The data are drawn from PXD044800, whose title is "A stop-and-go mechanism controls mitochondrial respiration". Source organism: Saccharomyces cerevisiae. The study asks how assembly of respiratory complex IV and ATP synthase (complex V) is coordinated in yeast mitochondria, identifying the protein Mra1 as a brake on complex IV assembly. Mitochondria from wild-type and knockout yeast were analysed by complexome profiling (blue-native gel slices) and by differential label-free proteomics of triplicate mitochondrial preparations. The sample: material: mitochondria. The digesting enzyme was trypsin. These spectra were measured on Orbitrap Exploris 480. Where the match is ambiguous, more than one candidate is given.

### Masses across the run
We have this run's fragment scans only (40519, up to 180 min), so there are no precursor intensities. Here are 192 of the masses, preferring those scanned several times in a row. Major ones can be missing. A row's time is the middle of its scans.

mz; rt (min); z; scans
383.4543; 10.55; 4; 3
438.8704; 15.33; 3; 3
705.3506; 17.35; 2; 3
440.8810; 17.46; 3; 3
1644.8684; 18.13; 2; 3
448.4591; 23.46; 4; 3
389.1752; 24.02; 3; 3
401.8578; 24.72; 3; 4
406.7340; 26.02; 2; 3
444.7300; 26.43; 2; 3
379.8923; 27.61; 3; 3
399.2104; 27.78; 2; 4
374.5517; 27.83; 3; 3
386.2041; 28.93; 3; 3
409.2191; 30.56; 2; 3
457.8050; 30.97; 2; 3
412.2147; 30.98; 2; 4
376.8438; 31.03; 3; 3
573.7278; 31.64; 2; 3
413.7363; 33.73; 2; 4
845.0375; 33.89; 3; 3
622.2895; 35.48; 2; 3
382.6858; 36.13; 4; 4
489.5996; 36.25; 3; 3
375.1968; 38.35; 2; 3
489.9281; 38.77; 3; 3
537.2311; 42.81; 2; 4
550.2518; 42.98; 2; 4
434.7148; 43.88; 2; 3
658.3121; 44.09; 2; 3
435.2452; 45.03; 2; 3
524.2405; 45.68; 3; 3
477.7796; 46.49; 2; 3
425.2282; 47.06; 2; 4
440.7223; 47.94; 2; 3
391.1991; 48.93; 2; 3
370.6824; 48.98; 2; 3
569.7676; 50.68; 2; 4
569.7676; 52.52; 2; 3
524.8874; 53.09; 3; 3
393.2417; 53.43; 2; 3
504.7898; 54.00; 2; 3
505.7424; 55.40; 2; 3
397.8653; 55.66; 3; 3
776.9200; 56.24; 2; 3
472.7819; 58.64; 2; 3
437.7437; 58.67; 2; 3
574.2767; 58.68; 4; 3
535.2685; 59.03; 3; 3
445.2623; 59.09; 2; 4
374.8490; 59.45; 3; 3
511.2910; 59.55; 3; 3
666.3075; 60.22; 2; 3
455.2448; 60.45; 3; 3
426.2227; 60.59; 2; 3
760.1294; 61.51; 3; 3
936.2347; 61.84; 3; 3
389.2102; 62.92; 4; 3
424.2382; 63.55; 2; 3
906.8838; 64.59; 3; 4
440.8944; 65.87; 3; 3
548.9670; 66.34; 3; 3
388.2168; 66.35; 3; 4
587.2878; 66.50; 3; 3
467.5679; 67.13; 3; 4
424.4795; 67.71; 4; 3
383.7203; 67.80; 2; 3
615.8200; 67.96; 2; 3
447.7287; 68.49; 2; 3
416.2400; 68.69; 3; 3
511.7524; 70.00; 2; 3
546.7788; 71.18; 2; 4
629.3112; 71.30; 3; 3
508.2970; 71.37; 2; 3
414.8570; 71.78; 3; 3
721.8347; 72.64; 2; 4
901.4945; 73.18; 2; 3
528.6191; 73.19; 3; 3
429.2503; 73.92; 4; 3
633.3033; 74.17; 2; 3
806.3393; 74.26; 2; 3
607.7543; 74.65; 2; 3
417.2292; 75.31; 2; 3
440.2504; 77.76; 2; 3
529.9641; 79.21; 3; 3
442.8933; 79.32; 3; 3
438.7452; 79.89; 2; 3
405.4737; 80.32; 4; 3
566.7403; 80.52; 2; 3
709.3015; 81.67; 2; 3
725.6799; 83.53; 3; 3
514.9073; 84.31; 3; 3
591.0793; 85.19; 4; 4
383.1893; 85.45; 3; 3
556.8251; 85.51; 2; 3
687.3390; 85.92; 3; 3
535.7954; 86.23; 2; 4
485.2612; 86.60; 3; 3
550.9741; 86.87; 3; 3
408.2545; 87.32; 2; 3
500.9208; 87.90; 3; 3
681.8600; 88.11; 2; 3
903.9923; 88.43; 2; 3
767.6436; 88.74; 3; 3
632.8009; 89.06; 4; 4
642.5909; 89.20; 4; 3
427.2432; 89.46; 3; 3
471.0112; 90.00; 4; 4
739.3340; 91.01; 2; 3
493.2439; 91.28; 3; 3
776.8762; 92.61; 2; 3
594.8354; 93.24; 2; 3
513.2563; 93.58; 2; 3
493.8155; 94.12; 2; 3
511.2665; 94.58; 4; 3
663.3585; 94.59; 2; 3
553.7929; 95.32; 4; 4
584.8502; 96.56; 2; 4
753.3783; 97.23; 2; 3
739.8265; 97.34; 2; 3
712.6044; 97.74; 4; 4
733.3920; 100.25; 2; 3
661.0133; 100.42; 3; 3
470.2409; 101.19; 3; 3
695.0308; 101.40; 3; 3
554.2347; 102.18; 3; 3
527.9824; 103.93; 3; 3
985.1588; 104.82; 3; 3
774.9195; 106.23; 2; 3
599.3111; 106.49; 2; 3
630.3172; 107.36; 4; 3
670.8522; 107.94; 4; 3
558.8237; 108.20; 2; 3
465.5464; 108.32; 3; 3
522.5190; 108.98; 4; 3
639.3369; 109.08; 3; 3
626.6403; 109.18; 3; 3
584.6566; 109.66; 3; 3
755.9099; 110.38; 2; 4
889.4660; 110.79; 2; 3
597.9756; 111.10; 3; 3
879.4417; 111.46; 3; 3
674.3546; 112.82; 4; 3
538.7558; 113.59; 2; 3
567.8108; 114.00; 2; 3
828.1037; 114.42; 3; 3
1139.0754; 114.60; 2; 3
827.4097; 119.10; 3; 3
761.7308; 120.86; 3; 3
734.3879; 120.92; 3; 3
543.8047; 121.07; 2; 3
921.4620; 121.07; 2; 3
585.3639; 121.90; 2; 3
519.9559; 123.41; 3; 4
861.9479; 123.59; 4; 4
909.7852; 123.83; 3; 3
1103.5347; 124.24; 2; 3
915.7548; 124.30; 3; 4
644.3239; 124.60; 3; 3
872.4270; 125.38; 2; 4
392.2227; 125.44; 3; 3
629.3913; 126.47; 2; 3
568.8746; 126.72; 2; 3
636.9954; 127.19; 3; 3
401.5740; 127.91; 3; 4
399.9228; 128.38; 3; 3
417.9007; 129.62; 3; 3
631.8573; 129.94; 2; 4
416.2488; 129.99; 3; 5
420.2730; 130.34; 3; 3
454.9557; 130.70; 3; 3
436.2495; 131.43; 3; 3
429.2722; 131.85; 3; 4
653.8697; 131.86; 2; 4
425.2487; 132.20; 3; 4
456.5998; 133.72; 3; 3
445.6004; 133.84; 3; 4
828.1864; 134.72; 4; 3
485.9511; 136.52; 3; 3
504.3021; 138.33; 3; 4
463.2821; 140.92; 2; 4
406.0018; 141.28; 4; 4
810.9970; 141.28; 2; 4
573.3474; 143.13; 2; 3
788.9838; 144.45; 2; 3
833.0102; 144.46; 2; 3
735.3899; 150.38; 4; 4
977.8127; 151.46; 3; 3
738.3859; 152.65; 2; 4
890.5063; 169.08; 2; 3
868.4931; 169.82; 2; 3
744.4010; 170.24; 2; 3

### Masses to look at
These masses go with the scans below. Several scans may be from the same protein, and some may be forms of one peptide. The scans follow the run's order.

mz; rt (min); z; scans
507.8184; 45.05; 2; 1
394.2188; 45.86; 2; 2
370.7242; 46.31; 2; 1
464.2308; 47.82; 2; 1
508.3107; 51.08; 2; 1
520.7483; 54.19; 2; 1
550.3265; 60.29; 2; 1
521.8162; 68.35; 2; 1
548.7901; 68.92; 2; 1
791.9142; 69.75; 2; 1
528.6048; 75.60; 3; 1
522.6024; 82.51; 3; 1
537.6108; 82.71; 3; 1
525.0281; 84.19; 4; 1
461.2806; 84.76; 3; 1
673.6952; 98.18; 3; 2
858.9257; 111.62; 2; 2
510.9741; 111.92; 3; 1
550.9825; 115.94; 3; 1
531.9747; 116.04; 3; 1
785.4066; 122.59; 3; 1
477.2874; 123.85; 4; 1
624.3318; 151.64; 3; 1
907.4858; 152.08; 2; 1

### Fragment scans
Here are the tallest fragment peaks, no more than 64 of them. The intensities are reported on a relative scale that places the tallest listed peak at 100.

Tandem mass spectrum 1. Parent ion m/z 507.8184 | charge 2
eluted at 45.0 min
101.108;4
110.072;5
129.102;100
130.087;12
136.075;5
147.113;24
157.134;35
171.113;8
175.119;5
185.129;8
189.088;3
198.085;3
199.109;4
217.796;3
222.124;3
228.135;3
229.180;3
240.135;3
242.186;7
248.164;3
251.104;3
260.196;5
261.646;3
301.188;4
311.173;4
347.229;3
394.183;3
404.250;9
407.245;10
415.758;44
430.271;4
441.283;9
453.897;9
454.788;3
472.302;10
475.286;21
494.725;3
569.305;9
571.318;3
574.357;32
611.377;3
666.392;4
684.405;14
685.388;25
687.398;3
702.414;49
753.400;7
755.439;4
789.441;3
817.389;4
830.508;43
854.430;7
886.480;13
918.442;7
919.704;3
Ions assigned: 147.113 -> y1 +K; 260.196 -> y2 +L; 347.229 -> y3 +S; 404.250 -> y4 +G; 475.286 -> y5 +A; 574.357 -> y6 +V; 702.414 -> y7 +Q; 830.508 -> y8 +K; 415.758 -> y8(2+); 472.302 -> y9(2+) +L; 185.129 -> b2 +AL; 441.283 -> b4 +KQ; 755.439 -> b8; 129.102 -> y1-H2O; 130.087 -> y1-NH3; 242.186 -> y2-H2O; 684.405 -> y7-H2O; 685.388 -> y7-NH3; 407.245 -> y8-NH3(2+); 157.134 -> a2; 171.113 -> internal-VA; 228.135 -> internal-QV; 101.108 -> imm K
Suggested sequence: ALKQVAGSLK
Confidence: 99%

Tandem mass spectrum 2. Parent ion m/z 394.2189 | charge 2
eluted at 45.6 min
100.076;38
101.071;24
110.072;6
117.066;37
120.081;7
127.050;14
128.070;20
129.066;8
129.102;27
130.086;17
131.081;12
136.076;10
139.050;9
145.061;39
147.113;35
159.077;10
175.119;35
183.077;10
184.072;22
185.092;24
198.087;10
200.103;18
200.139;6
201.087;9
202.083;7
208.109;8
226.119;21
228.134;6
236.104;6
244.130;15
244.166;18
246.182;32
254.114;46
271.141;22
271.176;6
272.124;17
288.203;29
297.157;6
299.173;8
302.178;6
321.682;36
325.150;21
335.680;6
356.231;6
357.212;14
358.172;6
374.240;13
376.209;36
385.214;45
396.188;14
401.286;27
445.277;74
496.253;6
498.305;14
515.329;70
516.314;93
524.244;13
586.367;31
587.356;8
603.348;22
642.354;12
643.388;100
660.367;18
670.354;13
Ions assigned: 147.113 -> y1 +K; 246.182 -> y2 +V; 374.240 -> y3 +Q; 445.277 -> y4 +A; 516.314 -> y5 +A; 603.348 -> y6 +S; 302.178 -> y6(2+); 660.367 -> y7 +G; 128.070 -> b1 +[Formyl]-V; 185.092 -> b2 +G; 272.124 -> b3 +S; 129.102 -> y1-H2O; 130.086 -> y1-NH3; 356.231 -> y3-H2O; 357.212 -> y3-NH3; 642.354 -> y7-H2O; 321.682 -> y7-H2O(2+); 254.114 -> b3-H2O; 325.150 -> b4-H2O; 396.188 -> b5-H2O; 524.244 -> b6-H2O; 100.076 -> a1; 244.130 -> a3; 385.214 -> precursor-H2O(2+); 117.066 -> internal-GS-CO; 127.050 -> internal-GS-H2O; 131.081 -> internal-SA-CO; 145.061 -> internal-GS; 159.077 -> internal-SA; 200.103 -> internal-AQ; 200.139 -> internal-QV-CO; 228.134 -> internal-QV; 271.141 -> internal-AAQ; 299.173 -> internal-AQV; 358.172 -> internal-SAAQ; 101.071 -> imm Q
Suggested sequence: [Formyl]-VGSAAQVK
Confidence: 90%

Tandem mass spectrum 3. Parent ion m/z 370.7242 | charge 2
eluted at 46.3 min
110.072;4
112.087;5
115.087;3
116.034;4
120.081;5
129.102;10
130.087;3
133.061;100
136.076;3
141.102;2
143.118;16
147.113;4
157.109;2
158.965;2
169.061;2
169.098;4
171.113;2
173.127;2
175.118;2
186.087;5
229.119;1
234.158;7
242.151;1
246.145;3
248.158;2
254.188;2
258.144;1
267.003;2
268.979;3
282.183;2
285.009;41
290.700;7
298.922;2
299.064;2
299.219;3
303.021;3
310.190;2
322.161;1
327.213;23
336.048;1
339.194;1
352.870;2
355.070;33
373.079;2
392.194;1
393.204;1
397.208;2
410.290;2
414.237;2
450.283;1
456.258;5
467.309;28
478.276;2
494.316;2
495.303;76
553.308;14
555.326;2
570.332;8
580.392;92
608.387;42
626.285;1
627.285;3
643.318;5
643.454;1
Ions assigned: 133.061 -> y1 +N; 246.145 -> y2 +I; 414.237 -> y4 +PA; 570.332 -> y5 +R; 171.113 -> b2 +GI; 327.213 -> b3 +R; 495.303 -> b5 +PA; 248.158 -> b5(2+); 608.387 -> b6 +I; 116.034 -> y1-NH3; 229.119 -> y2-NH3; 397.208 -> y4-NH3; 553.308 -> y5-NH3; 310.190 -> b3-NH3; 478.276 -> b5-NH3; 143.118 -> a2; 299.219 -> a3; 467.309 -> a5; 580.392 -> a6; 141.102 -> internal-PA-CO; 169.098 -> internal-PA; 282.183 -> internal-PAI; 112.087 -> imm R-NH3
Suggested sequence: GIRPAIN
Confidence: 70%

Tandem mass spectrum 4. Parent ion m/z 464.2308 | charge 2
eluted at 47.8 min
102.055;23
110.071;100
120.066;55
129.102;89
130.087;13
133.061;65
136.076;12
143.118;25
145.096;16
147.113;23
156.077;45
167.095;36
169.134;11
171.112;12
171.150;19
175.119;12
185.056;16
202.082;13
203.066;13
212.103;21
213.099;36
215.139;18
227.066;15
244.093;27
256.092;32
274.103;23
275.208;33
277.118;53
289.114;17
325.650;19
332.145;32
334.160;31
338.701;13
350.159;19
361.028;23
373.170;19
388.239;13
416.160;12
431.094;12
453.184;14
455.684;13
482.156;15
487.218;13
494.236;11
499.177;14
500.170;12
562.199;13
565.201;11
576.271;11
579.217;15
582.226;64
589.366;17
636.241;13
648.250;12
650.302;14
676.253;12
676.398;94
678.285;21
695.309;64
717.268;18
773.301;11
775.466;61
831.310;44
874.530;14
Ions assigned: 120.066 -> y1 +T; 202.082 -> b2 +SN; 453.184 -> b4 +HN; 582.226 -> b5 +E; 695.309 -> b6 +L; 102.055 -> y1-H2O; 215.139 -> y2-H2O; 185.056 -> b2-NH3; 565.201 -> b5-NH3; 678.285 -> b6-NH3; 494.236 -> internal-HNEL; 110.071 -> imm H
Suggested sequence: SNHNELLT
Confidence: 98%

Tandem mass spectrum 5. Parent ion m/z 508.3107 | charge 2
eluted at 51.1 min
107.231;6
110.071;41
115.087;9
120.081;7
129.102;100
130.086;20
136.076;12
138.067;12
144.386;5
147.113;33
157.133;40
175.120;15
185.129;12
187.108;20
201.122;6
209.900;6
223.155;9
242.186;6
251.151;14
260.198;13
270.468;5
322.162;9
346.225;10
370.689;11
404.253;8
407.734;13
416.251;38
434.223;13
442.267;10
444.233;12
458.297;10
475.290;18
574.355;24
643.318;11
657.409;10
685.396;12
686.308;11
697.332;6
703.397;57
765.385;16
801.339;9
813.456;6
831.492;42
Compared with scan 1, this peptide measures about 0.98 Da heavier. Recurring here: scan 1's b2, y1, y2, y4, y5 and y6. Moved by the same mass, divided by the ion's charge: that scan's b4 to 442.267, y7 to 703.397, y8 to 831.492, y8(2+) to 416.251.
Ions assigned: 147.113 -> y1 +K; 260.198 -> y2 +L; 404.253 -> y4 +GS; 475.290 -> y5 +A; 574.355 -> y6 +V; 703.397 -> y7 +Q[Deamidated]; 831.492 -> y8 +K; 416.251 -> y8(2+); 185.129 -> b2 +AL; 442.267 -> b4 +KQ[Deamidated]; 129.102 -> y1-H2O; 130.086 -> y1-NH3; 242.186 -> y2-H2O; 685.396 -> y7-H2O; 407.734 -> y8-NH3(2+); 157.133 -> a2; 201.122 -> internal-SL
Suggested sequence: ALKQ[Deamidated]VAGSLK
Confidence: 99%

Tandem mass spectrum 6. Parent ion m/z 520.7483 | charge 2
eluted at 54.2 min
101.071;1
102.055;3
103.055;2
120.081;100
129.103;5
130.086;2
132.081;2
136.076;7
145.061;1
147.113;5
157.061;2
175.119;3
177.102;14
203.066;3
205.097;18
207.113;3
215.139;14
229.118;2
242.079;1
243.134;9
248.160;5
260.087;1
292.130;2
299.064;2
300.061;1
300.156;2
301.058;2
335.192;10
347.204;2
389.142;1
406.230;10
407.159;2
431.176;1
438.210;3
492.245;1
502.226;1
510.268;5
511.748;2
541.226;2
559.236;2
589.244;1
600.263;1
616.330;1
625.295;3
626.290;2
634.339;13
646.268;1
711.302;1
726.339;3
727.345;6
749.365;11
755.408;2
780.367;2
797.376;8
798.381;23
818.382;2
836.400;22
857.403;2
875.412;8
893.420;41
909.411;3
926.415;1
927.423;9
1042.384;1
Ions assigned: 147.113 -> y1 +K; 248.160 -> y2 +T; 335.192 -> y3 +S; 406.230 -> y4 +A; 634.339 -> y6 +LD; 749.365 -> y7 +D; 836.400 -> y8 +S; 893.420 -> y9 +G; 205.097 -> b2 +FG; 292.130 -> b3 +S; 407.159 -> b4 +D; 129.103 -> y1-H2O; 130.086 -> y1-NH3; 616.330 -> y6-H2O; 818.382 -> y8-H2O; 875.412 -> y9-H2O; 438.210 -> y9-H2O(2+); 389.142 -> b4-H2O; 502.226 -> b5-H2O; 177.102 -> a2; 511.748 -> precursor-H2O(2+); 145.061 -> internal-GS; 203.066 -> internal-SD; 229.118 -> internal-DL; 242.079 -> internal-GSD-H2O; 260.087 -> internal-GSD; 300.156 -> internal-LDA; 431.176 -> internal-SDLD; 120.081 -> imm F
Suggested sequence: FGSDLDASTK
Confidence: 99%

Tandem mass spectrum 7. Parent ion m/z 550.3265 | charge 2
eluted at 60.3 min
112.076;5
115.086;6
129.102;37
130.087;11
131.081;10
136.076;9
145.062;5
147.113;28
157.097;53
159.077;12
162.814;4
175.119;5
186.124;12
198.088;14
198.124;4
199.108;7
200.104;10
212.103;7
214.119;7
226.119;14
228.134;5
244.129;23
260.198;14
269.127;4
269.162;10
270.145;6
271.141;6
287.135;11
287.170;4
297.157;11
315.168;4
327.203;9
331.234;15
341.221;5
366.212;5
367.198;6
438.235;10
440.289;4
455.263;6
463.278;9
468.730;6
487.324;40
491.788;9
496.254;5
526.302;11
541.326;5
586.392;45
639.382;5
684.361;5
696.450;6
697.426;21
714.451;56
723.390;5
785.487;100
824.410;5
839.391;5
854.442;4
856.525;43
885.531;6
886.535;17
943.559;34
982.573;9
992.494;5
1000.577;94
Ions assigned: 147.113 -> y1 +K; 260.198 -> y2 +L; 331.234 -> y3 +A; 487.324 -> y4 +K[Formyl]; 586.392 -> y5 +V; 714.451 -> y6 +Q; 785.487 -> y7 +A; 856.525 -> y8 +A; 943.559 -> y9 +S; 1000.577 -> y10 +G; 157.097 -> b2 +VG; 244.129 -> b3 +S; 315.168 -> b4 +A; 130.087 -> y1-NH3; 697.426 -> y6-NH3; 463.278 -> y9-H2O(2+); 982.573 -> y10-H2O; 491.788 -> y10-H2O(2+); 226.119 -> b3-H2O; 297.157 -> b4-H2O; 496.254 -> b6-H2O; 129.102 -> a2; 287.170 -> a4; 541.326 -> precursor-H2O(2+); 131.081 -> internal-SA-CO; 145.062 -> internal-GS; 159.077 -> internal-SA; 200.104 -> internal-AQ; 228.134 -> internal-QV; 271.141 -> internal-AAQ; 287.135 -> internal-GSAA; 327.203 -> internal-VK[Formyl]A; 341.221 -> internal-K[Formyl]AL; 440.289 -> internal-VK[Formyl]AL; 455.263 -> internal-AQVK[Formyl]
Suggested sequence: VGSAAQVK[Formyl]ALK
Confidence: 90%

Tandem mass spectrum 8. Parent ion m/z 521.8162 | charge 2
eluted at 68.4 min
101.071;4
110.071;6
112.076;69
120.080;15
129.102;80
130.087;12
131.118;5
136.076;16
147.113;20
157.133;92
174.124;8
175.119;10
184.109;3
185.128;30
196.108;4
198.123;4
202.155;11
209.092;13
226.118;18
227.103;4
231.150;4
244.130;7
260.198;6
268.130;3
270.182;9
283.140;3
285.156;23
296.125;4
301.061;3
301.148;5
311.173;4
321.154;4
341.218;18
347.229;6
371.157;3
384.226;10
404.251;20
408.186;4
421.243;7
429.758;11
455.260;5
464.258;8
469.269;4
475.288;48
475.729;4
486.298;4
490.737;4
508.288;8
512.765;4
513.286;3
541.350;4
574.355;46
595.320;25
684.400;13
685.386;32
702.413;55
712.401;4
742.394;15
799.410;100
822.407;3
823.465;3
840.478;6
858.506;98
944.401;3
Compared with scan 1, this peptide measures about 28.00 Da heavier. Recurring here: scan 1's b2, y1, y2, y3, y4, y5, y6 and y7. Moved by the same mass, divided by the ion's charge: that scan's y8 to 858.506, y8(2+) to 429.758, y9(2+) to 486.298.
Ions assigned: 147.113 -> y1 +K; 260.198 -> y2 +L; 347.229 -> y3 +S; 404.251 -> y4 +G; 475.288 -> y5 +A; 574.355 -> y6 +V; 702.413 -> y7 +Q; 858.506 -> y8 +K[Formyl]; 429.758 -> y8(2+); 486.298 -> y9(2+) +L; 185.128 -> b2 +AL; 341.218 -> b3 +K[Formyl]; 129.102 -> y1-H2O; 130.087 -> y1-NH3; 684.400 -> y7-H2O; 685.386 -> y7-NH3; 421.243 -> y8-NH3(2+); 157.133 -> a2; 270.182 -> internal-LK[Formyl]; 285.156 -> internal-K[Formyl]Q; 384.226 -> internal-K[Formyl]QV; 455.260 -> internal-K[Formyl]QVA; 101.071 -> imm Q
Suggested sequence: ALK[Formyl]QVAGSLK
Confidence: 90%

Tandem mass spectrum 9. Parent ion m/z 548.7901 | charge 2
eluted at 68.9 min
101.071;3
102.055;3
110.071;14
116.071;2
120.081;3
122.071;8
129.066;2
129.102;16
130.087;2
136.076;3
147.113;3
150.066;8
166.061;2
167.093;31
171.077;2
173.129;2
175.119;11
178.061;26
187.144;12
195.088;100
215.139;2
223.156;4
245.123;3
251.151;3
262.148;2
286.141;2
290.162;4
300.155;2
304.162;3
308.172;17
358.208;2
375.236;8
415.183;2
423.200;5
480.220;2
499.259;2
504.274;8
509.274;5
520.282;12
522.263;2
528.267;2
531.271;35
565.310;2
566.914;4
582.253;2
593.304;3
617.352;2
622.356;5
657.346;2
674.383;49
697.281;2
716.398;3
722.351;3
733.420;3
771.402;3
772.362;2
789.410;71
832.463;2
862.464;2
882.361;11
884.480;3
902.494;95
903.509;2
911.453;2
Ions assigned: 175.119 -> y1 +R; 262.148 -> y2 +S; 375.236 -> y3 +L; 504.274 -> y4 +E; 674.383 -> y6 +GI; 789.410 -> y7 +D; 902.494 -> y8 +L; 520.282 -> y9(2+) +H; 195.088 -> b2 +GH; 308.172 -> b3 +L; 423.200 -> b4 +D; 480.220 -> b5 +G; 593.304 -> b6 +I; 722.351 -> b7 +E; 245.123 -> y2-NH3; 358.208 -> y3-NH3; 771.402 -> y7-H2O; 884.480 -> y8-H2O; 290.162 -> b3-H2O; 167.093 -> a2; 565.310 -> a6; 223.156 -> internal-HL-CO; 251.151 -> internal-HL; 286.141 -> internal-LDG; 300.155 -> internal-GIE; 415.183 -> internal-DGIE; 102.055 -> imm E; 110.071 -> imm H
Suggested sequence: GHLDGIELSR
Confidence: 99%

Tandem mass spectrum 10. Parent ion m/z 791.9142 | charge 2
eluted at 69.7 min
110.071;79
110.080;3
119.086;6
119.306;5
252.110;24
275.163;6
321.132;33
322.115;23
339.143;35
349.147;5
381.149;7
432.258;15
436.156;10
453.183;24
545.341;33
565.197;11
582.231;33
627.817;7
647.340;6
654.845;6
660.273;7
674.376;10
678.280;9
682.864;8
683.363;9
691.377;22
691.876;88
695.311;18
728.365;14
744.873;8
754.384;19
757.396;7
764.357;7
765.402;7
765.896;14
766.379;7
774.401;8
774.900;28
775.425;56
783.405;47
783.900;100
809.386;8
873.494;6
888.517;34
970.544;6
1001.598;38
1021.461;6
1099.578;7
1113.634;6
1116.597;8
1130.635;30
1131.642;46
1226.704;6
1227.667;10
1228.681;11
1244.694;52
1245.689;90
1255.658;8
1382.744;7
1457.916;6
Relative to scan 4, this peptide measures about 655.37 Da heavier. The peaks in common include that scan's b4, b5 and b6. Moved by the same mass: that scan's y1 to 775.425 (y6 here).
Ions assigned: 432.258 -> y3 +REK; 545.341 -> y4 +I; 674.376 -> y5 +E; 775.425 -> y6 +T; 888.517 -> y7 +L; 1001.598 -> y8 +L; 1130.635 -> y9 +E; 1244.694 -> y10 +N; 691.377 -> y11(2+) +H; 339.143 -> b3 +SNH; 453.183 -> b4 +N; 582.231 -> b5 +E; 695.311 -> b6 +L; 1113.634 -> y9-NH3; 1227.667 -> y10-NH3; 682.864 -> y11-NH3(2+); 321.132 -> b3-H2O; 322.115 -> b3-NH3; 436.156 -> b4-NH3; 565.197 -> b5-NH3; 678.280 -> b6-NH3; 1021.461 -> b9-NH3; 783.405 -> precursor-NH3(2+); 252.110 -> internal-NH; 381.149 -> internal-HNE; 110.071 -> imm H; 683.363 -> y11-NH3(2+) iso1
Suggested sequence: SNHNELLTEIREK
Confidence: 99%

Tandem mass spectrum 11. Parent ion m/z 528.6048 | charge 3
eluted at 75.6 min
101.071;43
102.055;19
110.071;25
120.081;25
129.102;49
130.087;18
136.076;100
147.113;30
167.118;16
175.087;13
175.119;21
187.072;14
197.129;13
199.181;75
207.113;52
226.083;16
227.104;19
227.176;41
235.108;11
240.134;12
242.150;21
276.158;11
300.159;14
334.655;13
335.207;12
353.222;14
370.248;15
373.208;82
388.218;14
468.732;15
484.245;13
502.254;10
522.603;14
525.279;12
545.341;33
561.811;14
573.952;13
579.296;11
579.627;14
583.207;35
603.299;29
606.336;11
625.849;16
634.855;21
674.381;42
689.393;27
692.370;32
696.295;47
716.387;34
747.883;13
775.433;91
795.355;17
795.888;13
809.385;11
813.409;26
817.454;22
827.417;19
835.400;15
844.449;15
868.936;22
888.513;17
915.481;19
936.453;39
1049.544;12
Compared with scan 10, the neutral mass is about 0.98 Da heavier. The peaks in common include scan 10's y4, y5, y6 and y7. Moved by the same mass: scan 10's b5 to 583.207, b6 to 696.295.
Ions assigned: 147.113 -> y1 +K; 276.158 -> y2 +E; 545.341 -> y4 +IR; 674.381 -> y5 +E; 775.433 -> y6 +T; 388.218 -> y6(2+); 888.513 -> y7 +L; 583.207 -> b5; 696.295 -> b6 +L; 809.385 -> b7 +L; 129.102 -> y1-H2O; 130.087 -> y1-NH3; 522.603 -> precursor-H2O(3+); 102.055 -> imm E; 110.071 -> imm H
Suggested sequence: SN[Deamidated]HNELLTEIREK
Confidence: 55%
Close rivals: SNHN[Deamidated]ELLTEIREK, probability 40%
Too few site-determining ions to place the modification firmly.

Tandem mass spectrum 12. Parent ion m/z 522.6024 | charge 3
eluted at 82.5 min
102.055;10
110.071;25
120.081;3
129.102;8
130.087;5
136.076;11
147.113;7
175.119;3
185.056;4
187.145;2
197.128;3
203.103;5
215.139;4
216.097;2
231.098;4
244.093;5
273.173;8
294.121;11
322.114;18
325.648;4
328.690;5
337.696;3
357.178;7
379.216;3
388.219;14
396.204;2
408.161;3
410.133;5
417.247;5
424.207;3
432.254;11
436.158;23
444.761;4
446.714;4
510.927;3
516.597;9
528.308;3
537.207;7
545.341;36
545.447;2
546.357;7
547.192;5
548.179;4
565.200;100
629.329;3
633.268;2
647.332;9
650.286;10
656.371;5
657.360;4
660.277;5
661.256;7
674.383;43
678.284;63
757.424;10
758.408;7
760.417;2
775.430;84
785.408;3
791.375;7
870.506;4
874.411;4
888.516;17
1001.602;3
Compared with scan 10, this peptide measures about 17.03 Da lighter. The peaks in common include that scan's y3, y4, y5, y6, y7 and y8. Shifted by that mass: that scan's b3 to 322.114, b4 to 436.158, b5 to 565.200, b6 to 678.284.
Ions assigned: 147.113 -> y1 +K; 432.254 -> y3 +RE; 545.341 -> y4 +I; 273.173 -> y4(2+); 674.383 -> y5 +E; 337.696 -> y5(2+); 775.430 -> y6 +T; 388.219 -> y6(2+); 888.516 -> y7 +L; 444.761 -> y7(2+); 1001.602 -> y8 +L; 185.056 -> b2 +SN[Ammonia-loss]; 322.114 -> b3 +H; 436.158 -> b4 +N; 565.200 -> b5 +E; 678.284 -> b6 +L; 791.375 -> b7 +L; 446.714 -> b8(2+) +T; 129.102 -> y1-H2O; 130.087 -> y1-NH3; 656.371 -> y5-H2O; 657.360 -> y5-NH3; 328.690 -> y5-H2O(2+); 757.424 -> y6-H2O; 758.408 -> y6-NH3; 379.216 -> y6-H2O(2+); 870.506 -> y7-H2O; 547.192 -> b5-H2O; 548.179 -> b5-NH3; 660.277 -> b6-H2O; 661.256 -> b6-NH3; 874.411 -> b8-H2O; 294.121 -> a3; 408.161 -> a4; 537.207 -> a5; 650.286 -> a6; 516.597 -> precursor-H2O(3+); 187.145 -> internal-LT-CO; 197.128 -> internal-LT-H2O; 203.103 -> internal-TE-CO; 215.139 -> internal-LT; 216.097 -> internal-NE-CO; 231.098 -> internal-TE; 244.093 -> internal-NE; 357.178 -> internal-NEL; 102.055 -> imm E; 110.071 -> imm H
Suggested sequence: SN[Ammonia-loss]HNELLTEIREK
Confidence: 70%

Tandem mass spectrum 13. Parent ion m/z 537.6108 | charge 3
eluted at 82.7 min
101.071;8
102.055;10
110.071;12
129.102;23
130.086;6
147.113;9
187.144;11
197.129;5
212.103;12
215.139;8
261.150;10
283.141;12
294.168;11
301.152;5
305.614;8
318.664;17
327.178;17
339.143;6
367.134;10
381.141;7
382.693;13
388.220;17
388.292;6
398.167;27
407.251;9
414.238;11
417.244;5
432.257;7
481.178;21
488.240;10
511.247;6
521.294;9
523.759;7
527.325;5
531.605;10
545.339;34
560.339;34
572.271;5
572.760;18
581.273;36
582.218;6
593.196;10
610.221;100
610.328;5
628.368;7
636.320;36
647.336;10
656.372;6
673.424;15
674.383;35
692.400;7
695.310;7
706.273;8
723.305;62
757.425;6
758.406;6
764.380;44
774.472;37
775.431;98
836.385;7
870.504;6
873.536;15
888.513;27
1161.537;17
Against scan 10, the neutral mass is about 28.00 Da heavier. Recurring here: scan 10's y3, y4, y5, y6 and y7. Shifted by that mass: scan 10's b3 to 367.134, b4 to 481.178, b5 to 610.221, b6 to 723.305.
Ions assigned: 147.113 -> y1 +K; 432.257 -> y3 +RE; 545.339 -> y4 +I; 674.383 -> y5 +E; 775.431 -> y6 +T; 388.220 -> y6(2+); 888.513 -> y7 +L; 367.134 -> b3 +[Formyl]-SNH; 481.178 -> b4 +N; 610.221 -> b5 +E; 305.614 -> b5(2+); 723.305 -> b6 +L; 836.385 -> b7 +L; 129.102 -> y1-H2O; 130.086 -> y1-NH3; 527.325 -> y4-H2O; 656.372 -> y5-H2O; 757.425 -> y6-H2O; 758.406 -> y6-NH3; 870.504 -> y7-H2O; 593.196 -> b5-NH3; 706.273 -> b6-NH3; 339.143 -> a3; 695.310 -> a6; 531.605 -> precursor-H2O(3+); 187.144 -> internal-LT-CO; 197.129 -> internal-LT-H2O; 215.139 -> internal-LT; 102.055 -> imm E; 110.071 -> imm H
Suggested sequence: [Formyl]-SNHNELLTEIREK
Confidence: 75%
Close rivals: S[Formyl]NHNELLTEIREK, probability 5%
Too few site-determining ions to place the modification firmly.

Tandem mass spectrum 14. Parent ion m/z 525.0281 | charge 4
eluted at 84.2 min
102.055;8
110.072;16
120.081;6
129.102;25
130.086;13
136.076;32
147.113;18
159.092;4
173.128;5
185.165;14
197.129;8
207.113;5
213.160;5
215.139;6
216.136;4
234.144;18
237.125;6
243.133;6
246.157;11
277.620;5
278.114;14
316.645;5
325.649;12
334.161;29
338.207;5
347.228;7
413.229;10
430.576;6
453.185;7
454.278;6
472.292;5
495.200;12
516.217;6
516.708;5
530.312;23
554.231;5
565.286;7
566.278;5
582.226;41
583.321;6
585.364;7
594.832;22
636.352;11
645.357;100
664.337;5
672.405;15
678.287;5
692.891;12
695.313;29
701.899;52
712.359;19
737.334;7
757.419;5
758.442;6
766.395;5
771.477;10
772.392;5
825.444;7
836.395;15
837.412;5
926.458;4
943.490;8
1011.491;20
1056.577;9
Against scan 10, the neutral mass is about 514.27 Da heavier. Shared peaks include that scan's b4, b5 and b6.
Ions assigned: 147.113 -> y1 +K; 234.144 -> y2 +S; 347.228 -> y3 +L; 530.312 -> y9(2+); 594.832 -> y10(2+) +E; 645.357 -> y11(2+) +T; 430.576 -> y11(3+); 701.899 -> y12(2+) +L; 758.442 -> y13(2+) +L; 453.185 -> b4; 582.226 -> b5 +E; 695.313 -> b6 +L; 129.102 -> y1-H2O; 130.086 -> y1-NH3; 216.136 -> y2-H2O; 636.352 -> y11-H2O(2+); 692.891 -> y12-H2O(2+); 678.287 -> b6-NH3; 554.231 -> a5; 197.129 -> internal-LT-H2O; 215.139 -> internal-LT; 243.133 -> internal-EL; 102.055 -> imm E; 110.072 -> imm H
Suggested sequence: SNHNELLTEIREKGELSK
Confidence: 99%

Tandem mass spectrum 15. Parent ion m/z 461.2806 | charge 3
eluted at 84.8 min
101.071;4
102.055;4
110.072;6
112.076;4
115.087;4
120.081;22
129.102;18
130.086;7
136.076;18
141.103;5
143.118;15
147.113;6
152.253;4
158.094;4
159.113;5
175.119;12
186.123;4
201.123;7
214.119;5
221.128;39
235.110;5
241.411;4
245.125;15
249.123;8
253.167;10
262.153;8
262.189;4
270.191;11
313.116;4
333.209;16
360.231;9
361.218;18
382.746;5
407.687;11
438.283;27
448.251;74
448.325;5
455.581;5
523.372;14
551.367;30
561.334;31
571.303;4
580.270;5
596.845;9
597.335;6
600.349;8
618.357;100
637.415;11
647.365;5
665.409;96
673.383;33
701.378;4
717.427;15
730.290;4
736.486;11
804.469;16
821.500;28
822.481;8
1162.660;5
Ions assigned: 175.119 -> y1 +R; 262.153 -> y2 +S; 361.218 -> y3 +V; 448.251 -> y4 +S; 561.334 -> y5 +L; 618.357 -> y6 +G; 717.427 -> y7 +V; 270.191 -> b2 +IR; 438.283 -> b4 +PA; 551.367 -> b5 +I; 665.409 -> b6 +N; 333.209 -> b6(2+); 382.746 -> b7(2+) +V; 821.500 -> b8 +G; 158.094 -> y1-NH3; 245.125 -> y2-NH3; 600.349 -> y6-H2O; 253.167 -> b2-NH3; 804.469 -> b8-NH3; 523.372 -> a5; 637.415 -> a6; 186.123 -> internal-NV-CO; 201.123 -> internal-LS; 214.119 -> internal-NV
Suggested sequence: IRPAINVGLSVSR
Confidence: 99%

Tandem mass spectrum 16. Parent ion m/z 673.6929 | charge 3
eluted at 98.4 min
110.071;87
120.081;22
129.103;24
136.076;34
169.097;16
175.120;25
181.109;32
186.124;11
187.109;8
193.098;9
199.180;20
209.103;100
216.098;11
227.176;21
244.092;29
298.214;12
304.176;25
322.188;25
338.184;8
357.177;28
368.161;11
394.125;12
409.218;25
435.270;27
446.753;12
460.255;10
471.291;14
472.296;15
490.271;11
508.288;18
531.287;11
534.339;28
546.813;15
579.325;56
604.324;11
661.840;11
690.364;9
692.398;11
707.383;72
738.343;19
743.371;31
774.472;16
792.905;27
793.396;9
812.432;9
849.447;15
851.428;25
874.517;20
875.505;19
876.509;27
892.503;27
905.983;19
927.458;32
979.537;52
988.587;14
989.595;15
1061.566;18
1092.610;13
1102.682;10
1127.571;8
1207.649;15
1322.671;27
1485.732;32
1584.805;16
Ions assigned: 175.120 -> y1 +R; 338.184 -> y2 +Y; 409.218 -> y3 +A; 508.288 -> y4 +V; 579.325 -> y5 +A; 707.383 -> y6 +Q; 892.503 -> y7 +K[Carbamidomethyl]; 446.753 -> y7(2+); 979.537 -> y8 +S; 490.271 -> y8(2+); 1092.610 -> y9 +L; 546.813 -> y9(2+); 1207.649 -> y10 +D; 604.324 -> y10(2+); 1322.671 -> y11 +D; 661.840 -> y11(2+); 1485.732 -> y12 +Y; 743.371 -> y12(2+); 1584.805 -> y13 +V; 792.905 -> y13(2+); 849.447 -> y14(2+) +I; 905.983 -> y15(2+) +L; 209.103 -> b2 +HA; 322.188 -> b3 +L; 435.270 -> b4 +I; 534.339 -> b5 +V; 812.432 -> b7 +YD; 927.458 -> b8 +D; 1127.571 -> b10 +LS; 690.364 -> y6-NH3; 304.176 -> b3-H2O; 181.109 -> a2; 199.180 -> internal-LI-CO; 227.176 -> internal-LI; 298.214 -> internal-ALI; 394.125 -> internal-YDD; 110.071 -> imm H; 136.076 -> imm Y
Suggested sequence: HALIVYDDLSK[Carbamidomethyl]QAVAYR
Confidence: 90%

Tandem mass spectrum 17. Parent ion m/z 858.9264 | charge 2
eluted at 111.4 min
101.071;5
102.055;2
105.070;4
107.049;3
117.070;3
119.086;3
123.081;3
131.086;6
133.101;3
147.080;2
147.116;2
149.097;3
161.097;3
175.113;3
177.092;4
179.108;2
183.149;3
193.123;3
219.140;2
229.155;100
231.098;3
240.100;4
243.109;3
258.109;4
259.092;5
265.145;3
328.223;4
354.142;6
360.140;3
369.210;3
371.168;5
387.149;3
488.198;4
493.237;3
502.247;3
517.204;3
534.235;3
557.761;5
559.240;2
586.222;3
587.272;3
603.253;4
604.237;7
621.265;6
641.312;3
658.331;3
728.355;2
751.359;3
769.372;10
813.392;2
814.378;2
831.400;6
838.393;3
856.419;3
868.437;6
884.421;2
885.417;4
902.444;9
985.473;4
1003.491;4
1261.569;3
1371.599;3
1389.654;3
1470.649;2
Ions assigned: 229.155 -> y2 +PL; 328.223 -> y3 +V; 243.109 -> b2 +QN; 371.168 -> b3 +Q; 534.235 -> b4 +Y; 621.265 -> b5 +S; 831.400 -> b7 +PL; 902.444 -> b8 +A; 1003.491 -> b9 +T; 1261.569 -> b11 +EE; 868.437 -> y8-H2O; 354.142 -> b3-NH3; 517.204 -> b4-NH3; 603.253 -> b5-H2O; 604.237 -> b5-NH3; 813.392 -> b7-H2O; 814.378 -> b7-NH3; 884.421 -> b8-H2O; 885.417 -> b8-NH3; 985.473 -> b9-H2O; 1371.599 -> b12-H2O; 101.071 -> a1; 231.098 -> internal-TE; 240.100 -> internal-EQ-H2O; 258.109 -> internal-EQ; 259.092 -> internal-EE; 360.140 -> internal-TEE; 387.149 -> internal-EEQ; 488.198 -> internal-TEEQ; 641.312 -> internal-PLATEE; 102.055 -> imm E
Suggested sequence: QNQYSPLATEEQVPL
Confidence: 99%

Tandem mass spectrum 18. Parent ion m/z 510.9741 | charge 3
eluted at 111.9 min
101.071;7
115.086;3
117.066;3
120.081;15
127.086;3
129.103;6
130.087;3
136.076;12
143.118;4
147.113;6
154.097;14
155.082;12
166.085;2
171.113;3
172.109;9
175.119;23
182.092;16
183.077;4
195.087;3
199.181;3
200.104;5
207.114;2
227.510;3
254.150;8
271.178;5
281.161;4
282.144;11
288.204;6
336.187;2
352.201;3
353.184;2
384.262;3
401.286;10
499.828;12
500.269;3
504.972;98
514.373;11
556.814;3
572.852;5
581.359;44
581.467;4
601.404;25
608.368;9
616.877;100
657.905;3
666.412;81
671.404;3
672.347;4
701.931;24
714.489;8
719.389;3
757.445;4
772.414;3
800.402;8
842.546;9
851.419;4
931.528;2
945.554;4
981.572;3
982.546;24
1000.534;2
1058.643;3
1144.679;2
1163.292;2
Ions assigned: 175.119 -> y1 +R; 288.204 -> y2 +L; 401.286 -> y3 +L; 514.373 -> y4 +L; 601.404 -> y5 +S; 714.489 -> y6 +L; 842.546 -> y7 +Q; 499.828 -> y8(2+) +R; 581.359 -> y9(2+) +Y; 616.877 -> y10(2+) +A; 666.412 -> y11(2+) +V; 701.931 -> y12(2+) +A; 200.104 -> b2 +QA; 384.262 -> y3-NH3; 1144.679 -> y9-NH3; 572.852 -> y9-NH3(2+); 608.368 -> y10-NH3(2+); 657.905 -> y11-NH3(2+); 182.092 -> b2-H2O; 183.077 -> b2-NH3; 281.161 -> b3-H2O; 282.144 -> b3-NH3; 352.201 -> b4-H2O; 353.184 -> b4-NH3; 672.347 -> b6-NH3; 336.187 -> b6-H2O(2+); 800.402 -> b7-NH3; 500.269 -> b9-H2O(2+); 556.814 -> b10-H2O(2+); 101.071 -> a1; 172.109 -> a2; 271.178 -> a3; 504.972 -> precursor-H2O(3+); 143.118 -> internal-AV-CO; 171.113 -> internal-AV; 136.076 -> imm Y
Suggested sequence: QAVAYRQLSLLLR
Confidence: 99%

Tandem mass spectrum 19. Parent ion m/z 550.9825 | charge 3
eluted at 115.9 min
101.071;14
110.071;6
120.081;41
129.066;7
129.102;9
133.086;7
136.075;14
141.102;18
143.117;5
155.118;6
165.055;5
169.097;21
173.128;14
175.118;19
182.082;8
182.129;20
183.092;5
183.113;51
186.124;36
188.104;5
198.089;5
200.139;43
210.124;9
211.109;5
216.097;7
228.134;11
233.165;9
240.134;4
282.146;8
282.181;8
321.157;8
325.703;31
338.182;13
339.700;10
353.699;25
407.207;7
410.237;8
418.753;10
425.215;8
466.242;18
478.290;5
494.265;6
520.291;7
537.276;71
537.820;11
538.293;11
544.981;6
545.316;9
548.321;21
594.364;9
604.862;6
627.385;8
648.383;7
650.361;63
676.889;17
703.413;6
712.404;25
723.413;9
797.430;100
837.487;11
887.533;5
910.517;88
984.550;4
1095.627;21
Ions assigned: 175.118 -> y1 +R; 338.182 -> y2 +Y; 466.242 -> y3 +Q; 537.276 -> y4 +A; 650.361 -> y5 +L; 797.430 -> y6 +F; 910.517 -> y7 +L; 1095.627 -> y8 +K[Carbamidomethyl]; 548.321 -> y8(2+); 604.862 -> y9(2+) +L; 648.383 -> y10(2+) +S; 676.889 -> y11(2+) +G; 712.404 -> y12(2+) +A; 228.134 -> b2 +QV; 321.157 -> y2-NH3; 703.413 -> y12-H2O(2+); 210.124 -> b2-H2O; 211.109 -> b2-NH3; 282.146 -> b3-NH3; 425.215 -> b5-H2O; 538.293 -> b6-H2O; 723.413 -> b7-H2O; 837.487 -> b8-NH3; 418.753 -> b8-H2O(2+); 984.550 -> b9-NH3; 101.071 -> a1; 200.139 -> a2; 544.981 -> precursor-H2O(3+); 545.316 -> precursor-NH3(3+); 129.066 -> internal-AG; 198.089 -> internal-AGS-H2O; 216.097 -> internal-AGS; 120.081 -> imm F; 136.075 -> imm Y
Suggested sequence: QVAGSLK[Carbamidomethyl]LFLAQYR
Confidence: 90%

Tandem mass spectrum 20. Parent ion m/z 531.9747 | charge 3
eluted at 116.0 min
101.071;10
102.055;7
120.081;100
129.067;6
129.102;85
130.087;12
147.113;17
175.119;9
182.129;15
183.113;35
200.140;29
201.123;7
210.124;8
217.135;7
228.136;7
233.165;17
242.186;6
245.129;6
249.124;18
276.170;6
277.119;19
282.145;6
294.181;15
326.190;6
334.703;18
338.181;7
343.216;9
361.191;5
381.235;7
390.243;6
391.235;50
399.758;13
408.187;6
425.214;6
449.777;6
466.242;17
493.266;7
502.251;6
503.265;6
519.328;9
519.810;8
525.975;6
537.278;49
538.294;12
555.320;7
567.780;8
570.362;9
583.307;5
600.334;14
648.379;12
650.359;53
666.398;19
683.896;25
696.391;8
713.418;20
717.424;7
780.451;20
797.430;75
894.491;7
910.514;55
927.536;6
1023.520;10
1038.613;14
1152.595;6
Relative to scan 19, this peptide measures about 57.02 Da lighter. Shared peaks include scan 19's b2, y1, y2, y3, y4, y5, y6 and y7. Shifted by that mass, divided by the ion's charge: that scan's y8 to 1038.613, y8(2+) to 519.810, y11(2+) to 648.379, y12(2+) to 683.896.
Ions assigned: 175.119 -> y1 +R; 338.181 -> y2 +Y; 466.242 -> y3 +Q; 537.278 -> y4 +A; 650.359 -> y5 +L; 797.430 -> y6 +F; 910.514 -> y7 +L; 1038.613 -> y8 +K; 519.810 -> y8(2+); 648.379 -> y11(2+) +GSL; 683.896 -> y12(2+) +A; 228.136 -> b2 +QV; 210.124 -> b2-H2O; 282.145 -> b3-NH3; 425.214 -> b5-H2O; 538.294 -> b6-H2O; 666.398 -> b7-H2O; 390.243 -> b8-H2O(2+); 927.536 -> b9-NH3; 101.071 -> a1; 200.140 -> a2; 525.975 -> precursor-H2O(3+); 129.067 -> internal-AG; 183.113 -> internal-SL-H2O; 201.123 -> internal-SL; 242.186 -> internal-LK; 120.081 -> imm F
Suggested sequence: QVAGSLKLFLAQYR
Confidence: 99%
Likely interfering peptide: KDKIDLLFEENNFKPFK/4 at m/z 532.04, with 147.113 -> y1; 294.181 -> y2; 391.235 -> y3; 519.328 -> y4; 600.334 -> b5; 713.418 -> b6; 1023.520 -> y8

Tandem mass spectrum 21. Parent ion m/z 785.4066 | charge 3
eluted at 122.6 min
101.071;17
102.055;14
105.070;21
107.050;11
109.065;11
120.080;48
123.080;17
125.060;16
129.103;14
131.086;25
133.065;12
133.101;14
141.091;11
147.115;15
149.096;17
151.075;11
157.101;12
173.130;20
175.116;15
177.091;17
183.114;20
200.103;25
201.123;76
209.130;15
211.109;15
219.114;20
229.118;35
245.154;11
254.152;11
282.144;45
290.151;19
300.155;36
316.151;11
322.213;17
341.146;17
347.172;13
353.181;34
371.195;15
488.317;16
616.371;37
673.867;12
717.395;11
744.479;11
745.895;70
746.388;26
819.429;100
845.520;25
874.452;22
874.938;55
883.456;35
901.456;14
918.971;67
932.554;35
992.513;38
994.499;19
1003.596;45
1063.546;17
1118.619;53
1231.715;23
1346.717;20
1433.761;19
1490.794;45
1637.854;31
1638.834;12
Ions assigned: 175.116 -> y1 +R; 488.317 -> y4 +TLV; 616.371 -> y5 +Q; 744.479 -> y6 +K; 845.520 -> y7 +T; 932.554 -> y8 +S; 1003.596 -> y9 +A; 1118.619 -> y10 +D; 1231.715 -> y11 +L; 1346.717 -> y12 +D; 673.867 -> y12(2+); 1433.761 -> y13 +S; 1490.794 -> y14 +G; 745.895 -> y14(2+); 1637.854 -> y15 +F; 819.429 -> y15(2+); 883.456 -> y16(2+) +Q; 918.971 -> y17(2+) +A; 992.513 -> y18(2+) +F; 1063.546 -> y20(2+) +AA; 229.118 -> b2 +EV; 300.155 -> b3 +A; 371.195 -> b4 +A; 874.452 -> y16-H2O(2+); 874.938 -> y16-NH3(2+); 211.109 -> b2-H2O; 282.144 -> b3-H2O; 353.181 -> b4-H2O; 102.055 -> a1; 201.123 -> a2; 200.103 -> internal-AQ; 219.114 -> internal-AF; 290.151 -> internal-AAF; 316.151 -> internal-SDL; 347.172 -> internal-FAQ; 101.071 -> imm Q; 120.080 -> imm F
Suggested sequence: EVAAFAQFGSDLDASTKQTLVR
Confidence: 99%

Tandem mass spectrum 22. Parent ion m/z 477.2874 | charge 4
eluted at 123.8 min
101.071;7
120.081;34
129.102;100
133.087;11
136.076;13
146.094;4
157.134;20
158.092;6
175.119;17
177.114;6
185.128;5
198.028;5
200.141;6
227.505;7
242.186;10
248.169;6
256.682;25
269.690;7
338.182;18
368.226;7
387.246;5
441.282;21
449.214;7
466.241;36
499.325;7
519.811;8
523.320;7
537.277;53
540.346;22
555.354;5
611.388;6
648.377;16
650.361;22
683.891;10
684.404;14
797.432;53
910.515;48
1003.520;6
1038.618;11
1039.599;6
Against scan 19, the neutral mass is about 255.19 Da heavier. Shared peaks include that scan's y1, y2, y3, y4, y5, y6 and y7.
Ions assigned: 175.119 -> y1 +R; 338.182 -> y2 +Y; 466.241 -> y3 +Q; 537.277 -> y4 +A; 650.361 -> y5 +L; 797.432 -> y6 +F; 910.515 -> y7 +L; 1038.618 -> y8 +K; 519.811 -> y8(2+); 648.377 -> y11(2+) +GSL; 683.891 -> y12(2+) +A; 185.128 -> b2 +AL; 441.282 -> b4 +KQ; 540.346 -> b5 +V; 611.388 -> b6 +A; 555.354 -> b11(2+); 158.092 -> y1-NH3; 449.214 -> y3-NH3; 523.320 -> b5-NH3; 157.134 -> a2; 242.186 -> internal-LK; 101.071 -> imm Q; 120.081 -> imm F; 136.076 -> imm Y
Suggested sequence: ALKQVAGSLKLFLAQYR
Confidence: 99%

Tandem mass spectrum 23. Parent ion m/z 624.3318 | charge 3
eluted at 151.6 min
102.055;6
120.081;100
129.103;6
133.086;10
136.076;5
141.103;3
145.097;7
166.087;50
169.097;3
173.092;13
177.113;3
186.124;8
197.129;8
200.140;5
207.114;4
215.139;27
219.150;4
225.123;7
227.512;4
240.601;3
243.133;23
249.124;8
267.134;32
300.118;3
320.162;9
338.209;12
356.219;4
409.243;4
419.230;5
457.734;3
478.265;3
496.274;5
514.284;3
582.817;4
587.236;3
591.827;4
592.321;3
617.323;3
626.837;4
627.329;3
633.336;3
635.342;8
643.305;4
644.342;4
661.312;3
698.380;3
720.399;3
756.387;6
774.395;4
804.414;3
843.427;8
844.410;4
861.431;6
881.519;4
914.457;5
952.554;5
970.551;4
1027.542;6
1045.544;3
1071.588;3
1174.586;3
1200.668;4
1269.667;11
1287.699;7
Ions assigned: 166.087 -> y1 +F; 267.134 -> y2 +T; 243.133 -> b2 +EL; 356.219 -> b3 +L; 514.284 -> b5 +AS; 970.551 -> b9; 1071.588 -> b10 +T; 1200.668 -> b11 +E; 1287.699 -> b12 +S; 644.342 -> b12(2+); 249.124 -> y2-H2O; 320.162 -> y3-H2O; 419.230 -> y4-H2O; 225.123 -> b2-H2O; 338.209 -> b3-H2O; 409.243 -> b4-H2O; 496.274 -> b5-H2O; 881.519 -> b8-H2O; 952.554 -> b9-H2O; 591.827 -> b11-H2O(2+); 592.321 -> b11-NH3(2+); 1269.667 -> b12-H2O; 635.342 -> b12-H2O(2+); 102.055 -> a1; 215.139 -> a2; 145.097 -> internal-AT-CO; 173.092 -> internal-AT; 120.081 -> imm F
Suggested sequence: ELLASLK[Carbamidomethyl]SATESFVATF
Confidence: 70%

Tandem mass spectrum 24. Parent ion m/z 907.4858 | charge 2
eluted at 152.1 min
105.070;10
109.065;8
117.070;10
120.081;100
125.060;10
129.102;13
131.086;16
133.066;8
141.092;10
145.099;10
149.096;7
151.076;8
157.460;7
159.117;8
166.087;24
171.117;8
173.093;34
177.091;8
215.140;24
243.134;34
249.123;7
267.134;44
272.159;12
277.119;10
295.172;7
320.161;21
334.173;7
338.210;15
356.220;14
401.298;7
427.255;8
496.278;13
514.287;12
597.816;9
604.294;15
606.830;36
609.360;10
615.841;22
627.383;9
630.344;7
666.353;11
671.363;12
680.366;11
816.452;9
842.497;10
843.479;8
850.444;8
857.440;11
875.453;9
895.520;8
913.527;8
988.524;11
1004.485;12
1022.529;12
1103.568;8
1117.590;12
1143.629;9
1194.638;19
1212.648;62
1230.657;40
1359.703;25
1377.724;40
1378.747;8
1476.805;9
Ions assigned: 166.087 -> y1 +F; 267.134 -> y2 +T; 243.134 -> b2 +EL; 356.220 -> b3 +L; 427.255 -> b4 +A; 514.287 -> b5 +S; 842.497 -> b8 +LKS; 913.527 -> b9 +A; 1143.629 -> b11 +TE; 1230.657 -> b12 +S; 1377.724 -> b13 +F; 1476.805 -> b14 +V; 249.123 -> y2-H2O; 320.161 -> y3-H2O; 338.210 -> b3-H2O; 496.278 -> b5-H2O; 609.360 -> b6-H2O; 895.520 -> b9-H2O; 1212.648 -> b12-H2O; 606.830 -> b12-H2O(2+); 1359.703 -> b13-H2O; 680.366 -> b13-H2O(2+); 215.140 -> a2; 145.099 -> internal-AT-CO; 173.093 -> internal-AT; 272.159 -> internal-LAS; 334.173 -> internal-SFV; 120.081 -> imm F
Suggested sequence: ELLASLKSATESFVATF
Confidence: 99%

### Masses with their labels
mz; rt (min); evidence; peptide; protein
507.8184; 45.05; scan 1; ALKQVAGSLK; ATP1
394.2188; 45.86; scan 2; [Formyl]-VGSAAQVK; ATP1
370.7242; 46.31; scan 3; GIRPAIN (uncertain); ATP1, if the peptide is right
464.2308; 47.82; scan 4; SNHNELLT; ATP1
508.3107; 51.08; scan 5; ALKQ[Deamidated]VAGSLK; ATP1
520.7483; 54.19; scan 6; FGSDLDASTK; ATP1
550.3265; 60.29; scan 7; VGSAAQVK[Formyl]ALK; ATP1
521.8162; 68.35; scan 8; ALK[Formyl]QVAGSLK; ATP1
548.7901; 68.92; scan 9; GHLDGIELSR; ATP1
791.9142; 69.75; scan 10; SNHNELLTEIREK; ATP1
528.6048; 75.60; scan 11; SN[Deamidated]HNELLTEIREK (site uncertain); ATP1
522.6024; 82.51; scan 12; SN[Ammonia-loss]HNELLTEIREK (uncertain); ATP1, if the peptide is right
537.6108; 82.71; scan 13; [Formyl]-SNHNELLTEIREK (site uncertain); ATP1
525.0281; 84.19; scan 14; SNHNELLTEIREKGELSK; ATP1
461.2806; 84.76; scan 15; IRPAINVGLSVSR; ATP1
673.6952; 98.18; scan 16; HALIVYDDLSK[Carbamidomethyl]QAVAYR; ATP1
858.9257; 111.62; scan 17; QNQYSPLATEEQVPL; ATP1
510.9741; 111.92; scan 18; QAVAYRQLSLLLR; ATP1
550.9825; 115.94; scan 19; QVAGSLK[Carbamidomethyl]LFLAQYR; ATP1
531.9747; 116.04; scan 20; QVAGSLKLFLAQYR; ATP1
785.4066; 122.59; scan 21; EVAAFAQFGSDLDASTKQTLVR; ATP1
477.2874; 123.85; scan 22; ALKQVAGSLKLFLAQYR; ATP1
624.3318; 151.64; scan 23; ELLASLK[Carbamidomethyl]SATESFVATF (uncertain); ATP1, if the peptide is right
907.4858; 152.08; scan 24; ELLASLKSATESFVATF; ATP1

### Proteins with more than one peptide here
- Scans 1, 2, 4, 5, 6, 7, 8, 9, 10, 11, 13, 14, 15, 16, 17, 18, 19, 20, 21, 22 and 24: 16 peptides of ATP synthase subunit alpha, mitochondrial (ATP1, P07251). These scans cover residues 300-323, 398-457, 467-481, 488-497 and 511-545 of its 545 residues. Scans 3, 12 and 23 may belong here too.